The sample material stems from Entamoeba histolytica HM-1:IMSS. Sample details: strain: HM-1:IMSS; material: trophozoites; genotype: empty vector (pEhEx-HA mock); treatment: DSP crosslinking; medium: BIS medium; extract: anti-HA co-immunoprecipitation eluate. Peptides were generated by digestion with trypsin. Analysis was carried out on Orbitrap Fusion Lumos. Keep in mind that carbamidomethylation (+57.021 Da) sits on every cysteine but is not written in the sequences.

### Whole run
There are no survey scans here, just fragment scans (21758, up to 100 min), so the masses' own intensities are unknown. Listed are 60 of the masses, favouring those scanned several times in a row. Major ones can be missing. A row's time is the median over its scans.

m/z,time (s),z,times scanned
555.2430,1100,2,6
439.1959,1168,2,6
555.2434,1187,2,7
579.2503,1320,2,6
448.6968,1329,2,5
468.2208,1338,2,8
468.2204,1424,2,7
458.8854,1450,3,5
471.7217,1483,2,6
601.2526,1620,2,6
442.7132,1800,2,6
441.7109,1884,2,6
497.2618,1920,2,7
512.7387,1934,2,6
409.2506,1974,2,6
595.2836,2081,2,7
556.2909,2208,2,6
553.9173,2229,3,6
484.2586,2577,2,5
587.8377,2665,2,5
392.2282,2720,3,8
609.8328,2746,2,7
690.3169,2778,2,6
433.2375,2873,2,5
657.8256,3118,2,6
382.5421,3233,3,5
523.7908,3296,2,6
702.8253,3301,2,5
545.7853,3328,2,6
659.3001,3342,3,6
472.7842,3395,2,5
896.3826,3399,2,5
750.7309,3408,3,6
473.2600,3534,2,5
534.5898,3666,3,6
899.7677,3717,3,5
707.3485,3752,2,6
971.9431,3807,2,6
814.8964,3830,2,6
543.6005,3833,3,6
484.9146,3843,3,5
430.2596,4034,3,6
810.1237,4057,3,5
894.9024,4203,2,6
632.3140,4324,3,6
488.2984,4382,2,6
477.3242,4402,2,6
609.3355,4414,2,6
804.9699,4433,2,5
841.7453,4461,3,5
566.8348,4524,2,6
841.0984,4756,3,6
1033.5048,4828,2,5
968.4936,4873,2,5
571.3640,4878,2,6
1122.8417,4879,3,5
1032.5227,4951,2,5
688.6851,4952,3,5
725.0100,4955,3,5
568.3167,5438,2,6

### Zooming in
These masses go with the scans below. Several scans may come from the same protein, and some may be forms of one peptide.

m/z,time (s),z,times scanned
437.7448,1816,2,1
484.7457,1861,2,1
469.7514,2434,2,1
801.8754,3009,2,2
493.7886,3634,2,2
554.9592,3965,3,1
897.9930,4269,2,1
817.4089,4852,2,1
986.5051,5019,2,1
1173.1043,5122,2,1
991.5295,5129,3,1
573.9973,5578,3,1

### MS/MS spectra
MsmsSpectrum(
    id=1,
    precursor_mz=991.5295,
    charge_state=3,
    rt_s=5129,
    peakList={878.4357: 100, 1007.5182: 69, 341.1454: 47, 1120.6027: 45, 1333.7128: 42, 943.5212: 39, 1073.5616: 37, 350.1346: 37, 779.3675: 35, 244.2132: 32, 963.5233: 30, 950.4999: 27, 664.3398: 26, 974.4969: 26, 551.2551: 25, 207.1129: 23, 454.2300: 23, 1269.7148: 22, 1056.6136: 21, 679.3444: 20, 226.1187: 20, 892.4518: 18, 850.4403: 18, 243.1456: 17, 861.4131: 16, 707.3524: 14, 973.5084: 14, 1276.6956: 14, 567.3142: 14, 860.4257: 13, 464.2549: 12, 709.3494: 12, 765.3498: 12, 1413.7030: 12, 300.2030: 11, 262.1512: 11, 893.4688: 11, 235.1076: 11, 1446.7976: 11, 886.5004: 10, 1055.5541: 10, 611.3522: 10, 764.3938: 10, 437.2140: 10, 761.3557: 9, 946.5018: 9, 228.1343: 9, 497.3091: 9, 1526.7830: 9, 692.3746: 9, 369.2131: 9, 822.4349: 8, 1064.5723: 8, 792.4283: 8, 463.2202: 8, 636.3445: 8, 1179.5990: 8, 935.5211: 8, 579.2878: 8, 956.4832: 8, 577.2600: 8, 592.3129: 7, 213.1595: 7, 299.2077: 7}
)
Fragment matches: {"y4": 464.2549, "y5": 592.3129, "y6": 679.3444, "y7": 792.4283, "y8": 893.4688, "y9": 950.4999, "y10": 1007.5182, "y11": 1120.6027, "y13": 1276.6956, "y14": 1333.7128, "y15": 1446.7976, "b2": 235.1076, "b3": 350.1346, "b4": 463.2202, "b5": 577.2600, "b10": 1073.5616, "b13": 1413.7030, "b13++": 707.3524, "b14": 1526.7830, "y9-CH4SO": 886.5004, "y10-CH4SO": 943.5212, "y14-CH4SO": 1269.7148, "b10-H2O": 1055.5541, "a2": 207.1129, "internal IGG": 228.1343, "internal PQD": 341.1454, "internal PGTL": 369.2131, "internal LPQD": 454.2300, "internal PQDLI": 567.3142}
Ranked matches: {"SFDINKPGTLPQDLIGGVIGGTLSQGM[+15.9949]LK": "99%"}

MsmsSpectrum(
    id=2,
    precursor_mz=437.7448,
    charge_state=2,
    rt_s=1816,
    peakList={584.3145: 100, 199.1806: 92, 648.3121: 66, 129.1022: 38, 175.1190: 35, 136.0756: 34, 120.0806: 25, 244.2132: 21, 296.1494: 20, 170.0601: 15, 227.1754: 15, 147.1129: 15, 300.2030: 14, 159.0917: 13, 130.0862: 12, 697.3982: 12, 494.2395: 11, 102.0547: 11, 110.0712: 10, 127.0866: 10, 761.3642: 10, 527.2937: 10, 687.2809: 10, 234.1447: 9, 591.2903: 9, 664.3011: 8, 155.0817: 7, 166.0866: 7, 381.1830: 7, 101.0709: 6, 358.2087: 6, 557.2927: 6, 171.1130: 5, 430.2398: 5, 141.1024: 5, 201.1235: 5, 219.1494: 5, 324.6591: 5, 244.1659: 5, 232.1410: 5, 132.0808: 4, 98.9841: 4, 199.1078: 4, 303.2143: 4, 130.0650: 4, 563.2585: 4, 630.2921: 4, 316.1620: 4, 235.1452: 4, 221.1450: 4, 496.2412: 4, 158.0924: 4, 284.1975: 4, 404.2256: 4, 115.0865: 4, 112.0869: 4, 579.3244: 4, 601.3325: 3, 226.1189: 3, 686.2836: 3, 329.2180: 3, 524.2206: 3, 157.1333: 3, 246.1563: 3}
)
Fragment matches: {"y1": 175.1190, "y4": 494.2395, "y5": 591.2903, "y5++": 296.1494, "y6": 648.3121, "y6++": 324.6591, "b2": 227.1754, "b3": 284.1975, "y1-NH3": 158.0924, "y4-CH4SO": 430.2398, "y5-CH4SO": 527.2937, "y6-CH4SO": 584.3145, "y7-CH4SO": 697.3982, "a2": 199.1806, "internal GPA": 226.1189, "imm. R-NH3": 112.0869}
Ranked matches: {"IIGPATM[+15.9949]R": "99%"}

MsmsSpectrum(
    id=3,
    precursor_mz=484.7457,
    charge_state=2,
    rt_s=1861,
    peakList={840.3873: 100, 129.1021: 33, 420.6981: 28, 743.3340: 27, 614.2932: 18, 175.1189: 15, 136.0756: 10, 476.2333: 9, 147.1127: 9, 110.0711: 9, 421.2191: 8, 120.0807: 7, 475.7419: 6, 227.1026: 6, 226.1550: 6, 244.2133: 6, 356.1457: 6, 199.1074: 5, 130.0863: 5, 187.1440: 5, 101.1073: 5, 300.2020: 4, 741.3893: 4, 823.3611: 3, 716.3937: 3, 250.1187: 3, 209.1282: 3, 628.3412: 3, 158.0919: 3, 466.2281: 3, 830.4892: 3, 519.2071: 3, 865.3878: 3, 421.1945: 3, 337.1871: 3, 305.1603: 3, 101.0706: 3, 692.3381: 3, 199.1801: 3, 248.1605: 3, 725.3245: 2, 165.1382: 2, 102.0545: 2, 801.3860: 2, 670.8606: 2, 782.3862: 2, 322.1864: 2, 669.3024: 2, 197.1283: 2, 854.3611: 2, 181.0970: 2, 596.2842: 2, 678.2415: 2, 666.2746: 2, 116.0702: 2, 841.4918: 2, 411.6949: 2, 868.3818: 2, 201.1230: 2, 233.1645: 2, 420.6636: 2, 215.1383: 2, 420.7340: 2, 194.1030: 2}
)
Fragment matches: {"y1": 175.1189, "y2": 322.1864, "y4": 614.2932, "y5": 743.3340, "y6": 840.3873, "y6++": 420.6981, "b2": 226.1550, "y1-NH3": 158.0919, "y2-NH3": 305.1603, "y4-H2O": 596.2842, "y5-H2O": 725.3245, "y6-NH3": 823.3611, "y6-H2O++": 411.6949, "b2-NH3": 209.1282, "b3-H2O": 337.1871, "b4-H2O": 466.2281, "a1": 101.1073, "precursor-H2O++": 475.7419, "precursor-NH3++": 476.2333, "internal PE-CO": 199.1074, "internal PE": 227.1026, "internal PEE": 356.1457, "internal PEEY": 519.2071, "internal PEEYF": 666.2746, "imm. E": 102.0545, "imm. F": 120.0807, "imm. Y": 136.0756}
Ranked matches: {"KPEEYFR": "99%"}

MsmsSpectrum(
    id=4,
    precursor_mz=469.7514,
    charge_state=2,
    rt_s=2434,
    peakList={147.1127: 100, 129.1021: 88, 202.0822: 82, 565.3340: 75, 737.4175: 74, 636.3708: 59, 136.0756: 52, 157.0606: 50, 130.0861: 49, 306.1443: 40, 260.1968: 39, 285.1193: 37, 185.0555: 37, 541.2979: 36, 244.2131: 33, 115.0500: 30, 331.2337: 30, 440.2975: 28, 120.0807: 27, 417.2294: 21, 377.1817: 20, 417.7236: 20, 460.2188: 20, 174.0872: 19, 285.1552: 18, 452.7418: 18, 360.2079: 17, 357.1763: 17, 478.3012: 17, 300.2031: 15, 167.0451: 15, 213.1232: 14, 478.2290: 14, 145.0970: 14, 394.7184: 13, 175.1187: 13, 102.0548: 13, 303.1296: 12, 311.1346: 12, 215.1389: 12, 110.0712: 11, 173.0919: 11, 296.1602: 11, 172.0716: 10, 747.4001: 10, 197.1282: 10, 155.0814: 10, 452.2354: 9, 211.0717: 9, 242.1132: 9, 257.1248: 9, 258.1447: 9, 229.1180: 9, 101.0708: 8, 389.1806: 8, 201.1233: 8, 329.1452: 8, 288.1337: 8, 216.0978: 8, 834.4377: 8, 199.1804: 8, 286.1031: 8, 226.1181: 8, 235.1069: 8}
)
Fragment matches: {"y1": 147.1127, "y2": 260.1968, "y3": 331.2337, "y4": 478.3012, "y5": 565.3340, "y6": 636.3708, "y7": 737.4175, "b2": 202.0822, "b3": 303.1296, "y1-H2O": 129.1021, "y1-NH3": 130.0861, "y7-H2O++": 360.2079, "y8-NH3": 834.4377, "y8-H2O++": 417.2294, "y8-NH3++": 417.7236, "b2-NH3": 185.0555, "b3-H2O": 285.1193, "b3-NH3": 286.1031, "a2": 174.0872, "internal TA-CO": 145.0970, "internal TA-H2O": 155.0814, "internal TA": 173.0919, "internal NT": 216.0978, "internal SF": 235.1069, "internal ASF-H2O": 288.1337, "internal ASF": 306.1443, "internal ASFA": 377.1817, "imm. F": 120.0807}
Ranked matches: {"SNTASFAIK": "99%"}

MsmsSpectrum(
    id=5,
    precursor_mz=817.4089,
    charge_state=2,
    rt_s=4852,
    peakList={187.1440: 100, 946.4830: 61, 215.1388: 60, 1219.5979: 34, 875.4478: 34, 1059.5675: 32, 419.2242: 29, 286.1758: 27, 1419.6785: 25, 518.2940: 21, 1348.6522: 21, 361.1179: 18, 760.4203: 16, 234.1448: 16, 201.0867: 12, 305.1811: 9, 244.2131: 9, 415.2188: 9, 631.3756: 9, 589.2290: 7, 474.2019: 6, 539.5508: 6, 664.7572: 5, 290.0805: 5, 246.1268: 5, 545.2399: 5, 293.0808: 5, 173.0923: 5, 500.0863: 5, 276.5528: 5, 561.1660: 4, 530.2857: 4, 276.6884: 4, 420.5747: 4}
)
Fragment matches: {"y2": 234.1448, "y3": 305.1811, "y4": 419.2242, "y5": 518.2940, "y6": 631.3756, "y7": 760.4203, "y8": 875.4478, "y9": 946.4830, "y10": 1059.5675, "y10++": 530.2857, "y11": 1219.5979, "y12": 1348.6522, "y13": 1419.6785, "b2": 215.1388, "b3": 286.1758, "b4": 415.2188, "a2": 187.1440, "internal AE-CO": 173.0923, "internal AE": 201.0867, "internal EC": 290.0805, "internal AEC": 361.1179, "internal LAEC": 474.2019}
Ranked matches: {"TLAECLADEIVNASK": "99%"}

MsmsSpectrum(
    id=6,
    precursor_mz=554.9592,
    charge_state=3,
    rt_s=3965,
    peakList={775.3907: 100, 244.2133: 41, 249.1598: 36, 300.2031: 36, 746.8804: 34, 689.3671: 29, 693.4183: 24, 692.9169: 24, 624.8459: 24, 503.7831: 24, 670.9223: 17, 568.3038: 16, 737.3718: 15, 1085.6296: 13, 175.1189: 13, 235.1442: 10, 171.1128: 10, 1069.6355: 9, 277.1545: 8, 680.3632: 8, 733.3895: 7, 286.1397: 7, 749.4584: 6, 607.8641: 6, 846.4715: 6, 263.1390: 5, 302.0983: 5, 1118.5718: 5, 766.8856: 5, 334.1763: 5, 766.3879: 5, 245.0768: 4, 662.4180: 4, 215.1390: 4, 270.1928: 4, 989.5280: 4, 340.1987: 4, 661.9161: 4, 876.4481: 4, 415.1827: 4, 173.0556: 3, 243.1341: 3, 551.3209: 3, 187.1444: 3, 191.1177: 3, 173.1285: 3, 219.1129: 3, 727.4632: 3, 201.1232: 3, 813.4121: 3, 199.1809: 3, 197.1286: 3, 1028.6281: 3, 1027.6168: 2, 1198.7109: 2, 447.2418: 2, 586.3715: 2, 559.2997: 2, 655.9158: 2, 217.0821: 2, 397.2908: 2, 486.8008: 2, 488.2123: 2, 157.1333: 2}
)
Fragment matches: {"y1": 175.1189, "y6": 737.3718, "y7++": 447.2418, "y8++": 503.7831, "y9++": 568.3038, "y10++": 624.8459, "y11++": 689.3671, "y12++": 746.8804, "y13++": 775.3907, "b2": 171.1128, "b3": 286.1397, "b4": 415.1827, "y7-NH3": 876.4481, "y8-NH3": 989.5280, "y9-NH3": 1118.5718, "y9-H2O++": 559.2997, "y11-H2O++": 680.3632, "y13-H2O++": 766.3879, "y13-NH3++": 766.8856, "internal GD": 173.0556, "internal EI-CO": 215.1390, "internal DE-CO": 217.0821, "internal EI": 243.1341, "internal DE": 245.0768, "internal IR": 270.1928, "internal GDE": 302.0983}
Ranked matches: {"LGDEIEIRPGFNFR": "99%"}

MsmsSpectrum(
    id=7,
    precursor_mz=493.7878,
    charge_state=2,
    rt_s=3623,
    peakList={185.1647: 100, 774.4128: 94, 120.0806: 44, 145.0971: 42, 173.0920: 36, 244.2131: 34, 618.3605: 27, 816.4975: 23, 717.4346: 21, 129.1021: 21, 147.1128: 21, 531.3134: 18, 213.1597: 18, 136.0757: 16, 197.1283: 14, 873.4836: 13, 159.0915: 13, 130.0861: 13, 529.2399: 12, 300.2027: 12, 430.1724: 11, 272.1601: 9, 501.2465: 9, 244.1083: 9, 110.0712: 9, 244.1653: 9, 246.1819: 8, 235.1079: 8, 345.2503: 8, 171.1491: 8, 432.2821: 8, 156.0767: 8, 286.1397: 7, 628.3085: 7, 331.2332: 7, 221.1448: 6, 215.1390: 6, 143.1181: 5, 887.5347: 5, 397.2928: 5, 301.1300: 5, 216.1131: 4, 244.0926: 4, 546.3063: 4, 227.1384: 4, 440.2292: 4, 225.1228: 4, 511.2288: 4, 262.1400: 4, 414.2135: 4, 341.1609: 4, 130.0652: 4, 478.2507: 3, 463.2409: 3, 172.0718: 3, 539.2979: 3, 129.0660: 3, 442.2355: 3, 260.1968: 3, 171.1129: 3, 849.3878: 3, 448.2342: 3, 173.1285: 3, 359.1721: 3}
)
Fragment matches: {"y1": 147.1128, "y2": 246.1819, "y3": 345.2503, "y5": 531.3134, "y7": 774.4128, "y8": 873.4836, "b2": 213.1597, "y1-H2O": 129.1021, "y1-NH3": 130.0861, "a2": 185.1647, "internal GEV": 286.1397, "internal GWG": 301.1300, "internal GWGE": 430.1724, "imm. W": 159.0915}
Ranked matches: {"LVGWGEVVK": "99%"}

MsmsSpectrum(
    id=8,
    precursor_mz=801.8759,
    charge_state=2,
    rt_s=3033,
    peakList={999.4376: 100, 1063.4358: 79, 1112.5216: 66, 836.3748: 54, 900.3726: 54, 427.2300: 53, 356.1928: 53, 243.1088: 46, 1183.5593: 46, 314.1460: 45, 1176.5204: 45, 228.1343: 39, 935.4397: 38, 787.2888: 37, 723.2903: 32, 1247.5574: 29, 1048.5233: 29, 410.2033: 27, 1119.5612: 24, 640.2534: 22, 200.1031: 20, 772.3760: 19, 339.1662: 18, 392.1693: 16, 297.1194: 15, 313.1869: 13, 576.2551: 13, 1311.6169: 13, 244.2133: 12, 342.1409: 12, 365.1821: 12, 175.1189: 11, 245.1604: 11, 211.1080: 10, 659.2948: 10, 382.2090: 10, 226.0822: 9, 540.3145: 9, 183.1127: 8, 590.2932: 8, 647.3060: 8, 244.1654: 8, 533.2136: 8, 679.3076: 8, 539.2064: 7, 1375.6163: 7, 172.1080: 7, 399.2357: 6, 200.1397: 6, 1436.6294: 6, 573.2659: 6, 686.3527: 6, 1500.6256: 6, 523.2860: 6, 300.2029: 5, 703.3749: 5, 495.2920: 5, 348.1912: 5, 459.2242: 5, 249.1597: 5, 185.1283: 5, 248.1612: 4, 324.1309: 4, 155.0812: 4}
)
Fragment matches: {"y1": 175.1189, "y3": 392.1693, "y4": 539.2064, "y5": 640.2534, "y6": 787.2888, "y7": 900.3726, "y8": 1063.4358, "y9": 1176.5204, "y10": 1247.5574, "y11": 1375.6163, "b2": 228.1343, "b3": 356.1928, "b4": 427.2300, "b5": 540.3145, "b6": 703.3749, "y5-CH4SO": 576.2551, "y6-CH4SO": 723.2903, "y7-CH4SO": 836.3748, "y8-CH4SO": 999.4376, "y9-CH4SO": 1112.5216, "y10-CH4SO": 1183.5593, "y11-CH4SO": 1311.6169, "y11-H2O++": 679.3076, "b2-NH3": 211.1080, "b3-NH3": 339.1662, "b4-NH3": 410.2033, "b5-NH3": 523.2860, "b6-NH3": 686.3527, "a2": 200.1397, "a4": 399.2357, "internal QA-CO": 172.1080, "internal AL": 185.1283, "internal QA": 200.1031, "internal NQ": 243.1088, "internal QAL": 313.1869, "internal NQA": 314.1460, "internal ALY": 348.1912}
Ranked matches: {"INQALYLM[+15.9949]TM[+15.9949]GCR": "99%"}

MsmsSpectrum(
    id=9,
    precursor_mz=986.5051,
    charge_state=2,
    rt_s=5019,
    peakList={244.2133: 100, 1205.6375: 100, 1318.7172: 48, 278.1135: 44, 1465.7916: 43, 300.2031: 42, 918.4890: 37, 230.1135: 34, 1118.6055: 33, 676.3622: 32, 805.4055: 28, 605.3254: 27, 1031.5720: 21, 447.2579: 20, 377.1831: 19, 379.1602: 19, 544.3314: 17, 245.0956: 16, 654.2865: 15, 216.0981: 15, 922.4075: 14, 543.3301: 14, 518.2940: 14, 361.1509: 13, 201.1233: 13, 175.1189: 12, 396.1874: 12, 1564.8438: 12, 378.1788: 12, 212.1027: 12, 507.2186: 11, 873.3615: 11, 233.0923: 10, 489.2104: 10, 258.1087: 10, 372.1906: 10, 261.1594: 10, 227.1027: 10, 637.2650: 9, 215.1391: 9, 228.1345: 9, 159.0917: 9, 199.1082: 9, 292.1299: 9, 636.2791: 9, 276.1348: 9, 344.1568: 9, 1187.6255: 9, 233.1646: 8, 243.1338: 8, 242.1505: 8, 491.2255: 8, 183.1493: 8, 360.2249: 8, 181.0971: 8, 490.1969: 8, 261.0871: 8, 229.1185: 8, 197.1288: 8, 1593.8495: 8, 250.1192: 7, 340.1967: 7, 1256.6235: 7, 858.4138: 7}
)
Fragment matches: {"y3": 360.2249, "y4": 447.2579, "y5": 518.2940, "y6": 605.3254, "y7": 676.3622, "y8": 805.4055, "y9": 918.4890, "y10": 1031.5720, "y11": 1118.6055, "y12": 1205.6375, "y13": 1318.7172, "y14": 1465.7916, "y15": 1593.8495, "b2": 278.1135, "b3": 379.1602, "b4": 507.2186, "b5": 654.2865, "y12-H2O": 1187.6255, "b2-NH3": 261.0871, "b3-H2O": 361.1509, "b4-H2O": 489.2104, "b4-NH3": 490.1969, "b5-H2O": 636.2791, "b5-NH3": 637.2650, "a2": 250.1192, "internal IS": 201.1233, "internal TQ-H2O": 212.1027, "internal LE-CO": 215.1391, "internal NT": 216.0981, "internal TQ": 230.1135, "internal FI-CO": 233.1646, "internal LE": 243.1338, "internal FI": 261.1594, "internal QF": 276.1348, "internal NTQ": 344.1568, "internal ASNV": 372.1906, "internal TQF": 377.1831, "internal NTQF": 491.2255}
Ranked matches: {"YNTQFISSLLEASASNVK": "99%"}

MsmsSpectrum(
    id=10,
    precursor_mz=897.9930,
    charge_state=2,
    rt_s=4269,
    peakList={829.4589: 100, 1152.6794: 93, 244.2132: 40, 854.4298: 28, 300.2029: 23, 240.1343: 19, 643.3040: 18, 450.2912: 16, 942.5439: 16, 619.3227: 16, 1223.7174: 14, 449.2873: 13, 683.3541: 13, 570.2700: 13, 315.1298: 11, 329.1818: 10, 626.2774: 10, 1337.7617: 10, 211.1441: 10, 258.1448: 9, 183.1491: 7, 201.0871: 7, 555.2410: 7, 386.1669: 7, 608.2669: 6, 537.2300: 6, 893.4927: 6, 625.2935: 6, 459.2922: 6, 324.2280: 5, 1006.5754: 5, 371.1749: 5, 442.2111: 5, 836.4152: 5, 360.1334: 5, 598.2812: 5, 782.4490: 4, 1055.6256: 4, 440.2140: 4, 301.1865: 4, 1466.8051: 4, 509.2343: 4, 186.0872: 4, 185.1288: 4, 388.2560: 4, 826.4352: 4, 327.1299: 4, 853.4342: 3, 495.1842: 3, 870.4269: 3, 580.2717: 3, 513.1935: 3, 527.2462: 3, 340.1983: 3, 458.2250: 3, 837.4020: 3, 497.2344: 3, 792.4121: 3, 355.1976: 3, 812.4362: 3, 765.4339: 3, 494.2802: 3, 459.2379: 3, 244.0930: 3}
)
Fragment matches: {"y3": 388.2560, "y4": 459.2922, "y5": 619.3227, "y7": 829.4589, "y8": 942.5439, "y9": 1055.6256, "y10": 1152.6794, "y11": 1223.7174, "y12": 1337.7617, "y13": 1466.8051, "b3": 258.1448, "b4": 329.1818, "b5": 458.2250, "b7": 643.3040, "b9": 853.4342, "y7-NH3": 812.4362, "b3-H2O": 240.1343, "b5-H2O": 440.2140, "b6-NH3": 555.2410, "b7-H2O": 625.2935, "b7-NH3": 626.2774, "b9-NH3": 836.4152, "a4": 301.1865, "internal PI-CO": 183.1491, "internal IA": 185.1288, "internal NA": 186.0872, "internal AE": 201.0871, "internal PI": 211.1441, "internal EN": 244.0930, "internal AEN": 315.1298, "internal PII": 324.2280, "internal CAQ": 360.1334, "internal PIC": 371.1749, "internal AENA": 386.1669, "internal PICA": 442.2111, "internal PICAQ": 570.2700, "internal PICAQL": 683.3541}
Ranked matches: {"GSIAENAPIIPICAQLK": "99%"}

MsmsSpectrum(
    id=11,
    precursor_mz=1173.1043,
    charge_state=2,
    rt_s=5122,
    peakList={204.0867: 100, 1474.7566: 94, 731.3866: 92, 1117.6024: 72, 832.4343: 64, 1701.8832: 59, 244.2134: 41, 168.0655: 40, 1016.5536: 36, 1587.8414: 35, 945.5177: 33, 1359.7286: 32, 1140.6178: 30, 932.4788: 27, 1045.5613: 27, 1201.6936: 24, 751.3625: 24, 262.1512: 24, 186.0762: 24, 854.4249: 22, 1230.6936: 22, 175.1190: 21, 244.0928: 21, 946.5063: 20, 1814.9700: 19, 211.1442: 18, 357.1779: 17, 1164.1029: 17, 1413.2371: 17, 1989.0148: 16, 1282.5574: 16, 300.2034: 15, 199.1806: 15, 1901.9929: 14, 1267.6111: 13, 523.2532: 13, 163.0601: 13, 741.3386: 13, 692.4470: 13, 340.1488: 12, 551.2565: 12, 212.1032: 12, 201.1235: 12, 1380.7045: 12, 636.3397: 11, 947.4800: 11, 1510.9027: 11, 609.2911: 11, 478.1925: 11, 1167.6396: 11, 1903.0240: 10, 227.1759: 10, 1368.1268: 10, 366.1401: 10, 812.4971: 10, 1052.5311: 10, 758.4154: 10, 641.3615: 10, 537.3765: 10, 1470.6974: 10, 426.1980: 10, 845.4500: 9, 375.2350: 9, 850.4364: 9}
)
Fragment matches: {"y1": 175.1190, "y2": 262.1512, "y3": 375.2350, "y6": 731.3866, "y7": 832.4343, "y8": 945.5177, "y9": 1016.5536, "y10": 1117.6024, "y11": 1230.6936, "y12": 1359.7286, "y13": 1474.7566, "y14": 1587.8414, "y15": 1701.8832, "y16": 1814.9700, "y17": 1901.9929, "y18": 1989.0148, "b2": 244.0928, "b3": 357.1779, "b3-NH3": 340.1488, "b4-H2O": 426.1980, "b7-NH3": 741.3386, "b8-NH3": 854.4249, "precursor-H2O++": 1164.1029, "internal LS": 201.1235}
Ranked matches: {"QDLSSLNIDEITALTPCVISR": "99%"}

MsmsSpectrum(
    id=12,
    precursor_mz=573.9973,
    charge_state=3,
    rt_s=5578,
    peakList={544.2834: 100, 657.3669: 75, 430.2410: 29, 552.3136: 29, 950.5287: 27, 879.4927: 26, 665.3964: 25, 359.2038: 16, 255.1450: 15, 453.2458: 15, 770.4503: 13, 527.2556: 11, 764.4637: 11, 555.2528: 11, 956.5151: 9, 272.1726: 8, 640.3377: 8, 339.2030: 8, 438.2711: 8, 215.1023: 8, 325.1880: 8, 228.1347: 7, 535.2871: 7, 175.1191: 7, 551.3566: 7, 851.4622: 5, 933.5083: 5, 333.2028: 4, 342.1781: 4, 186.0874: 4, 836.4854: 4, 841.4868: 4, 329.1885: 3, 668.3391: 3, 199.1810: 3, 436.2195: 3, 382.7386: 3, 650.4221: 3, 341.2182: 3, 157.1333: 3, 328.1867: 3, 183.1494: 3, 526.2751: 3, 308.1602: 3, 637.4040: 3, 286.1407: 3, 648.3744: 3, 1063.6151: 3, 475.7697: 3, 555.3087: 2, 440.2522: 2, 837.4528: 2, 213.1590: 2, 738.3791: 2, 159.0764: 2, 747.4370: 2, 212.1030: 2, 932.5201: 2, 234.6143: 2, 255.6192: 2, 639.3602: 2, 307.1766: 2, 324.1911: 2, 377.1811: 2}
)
Fragment matches: {"y1": 175.1191, "y2": 272.1726, "y3": 359.2038, "y4": 430.2410, "y5": 544.2834, "y6": 657.3669, "y6++": 329.1885, "y7": 770.4503, "y8": 841.4868, "y9": 956.5151, "b2": 212.1030, "b3": 325.1880, "b4": 453.2458, "b5": 552.3136, "b6": 665.3964, "b7": 764.4637, "b8": 879.4927, "b9": 950.5287, "b10": 1063.6151, "y2-NH3": 255.1450, "y3-NH3": 342.1781, "y5-H2O": 526.2751, "y5-NH3": 527.2556, "y6-H2O": 639.3602, "y6-NH3": 640.3377, "b3-H2O": 307.1766, "b3-NH3": 308.1602, "b4-NH3": 436.2195, "b5-NH3": 535.2871, "b6-NH3": 648.3744, "b7-NH3": 747.4370, "b9-H2O": 932.5201, "b9-NH3": 933.5083, "a6": 637.4040, "internal AS": 159.0764, "internal NA": 186.0874, "internal VL": 213.1590, "internal VD": 215.1023, "internal QV": 228.1347, "internal VDA": 286.1407, "internal LVD": 328.1867, "internal PIQ": 339.2030, "internal IQV": 341.2182, "internal PIQV": 438.2711, "internal PIQVL": 551.3566, "internal PIQVLV": 650.4221}
Ranked matches: {"NPIQVLVDAIINASPR": "99%"}

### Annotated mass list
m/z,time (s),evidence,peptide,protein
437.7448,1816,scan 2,IIGPATM[+15.9949]R,Ras guanine nucleotide exchange factor glfB-like C-terminal domain-containing protein (C4LZ31)
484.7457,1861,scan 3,KPEEYFR,Ras guanine nucleotide exchange factor glfB-like C-terminal domain-containing protein (C4LZ31)
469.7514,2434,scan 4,SNTASFAIK,RPS5
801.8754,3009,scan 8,INQALYLM[+15.9949]TM[+15.9949]GCR,RPS5
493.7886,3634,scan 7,LVGWGEVVK,protein-synthesizing GTPase (C4MAU7)
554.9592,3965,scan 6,LGDEIEIRPGFNFR,protein-synthesizing GTPase (C4MAU7)
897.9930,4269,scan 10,GSIAENAPIIPICAQLK,protein-synthesizing GTPase (C4MAU7)
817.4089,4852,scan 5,TLAECLADEIVNASK,RPS5
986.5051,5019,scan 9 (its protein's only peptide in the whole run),YNTQFISSLLEASASNVK,Uncharacterized protein (C4LXJ6) (rests on one peptide)
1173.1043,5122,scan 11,QDLSSLNIDEITALTPCVISR,protein-synthesizing GTPase (C4MAU7)
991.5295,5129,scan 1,SFDINKPGTLPQDLIGGVIGGTLSQGM[+15.9949]LK,protein-synthesizing GTPase (C4MAU7)
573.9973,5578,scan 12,NPIQVLVDAIINASPR,RPS5

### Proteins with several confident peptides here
- Scans 1, 6, 7, 10 and 11: 5 peptides of protein-synthesizing GTPase (EHI_132880, C4MAU7). These scans cover residues 21-41, 217-233, 265-307 and 455-463 of its 470 residues.
- Scans 2 and 3: 2 peptides of Ras guanine nucleotide exchange factor glfB-like C-terminal domain-containing protein (EHI_009560, C4LZ31). These scans cover residues 202-209 and 252-258 of its 317 residues.
- Scans 4, 5, 8 and 12: 4 peptides of Small ribosomal subunit protein uS7 (RPS5, O15587). These scans cover residues 109-124, 149-161 and 170-193 of its 206 residues.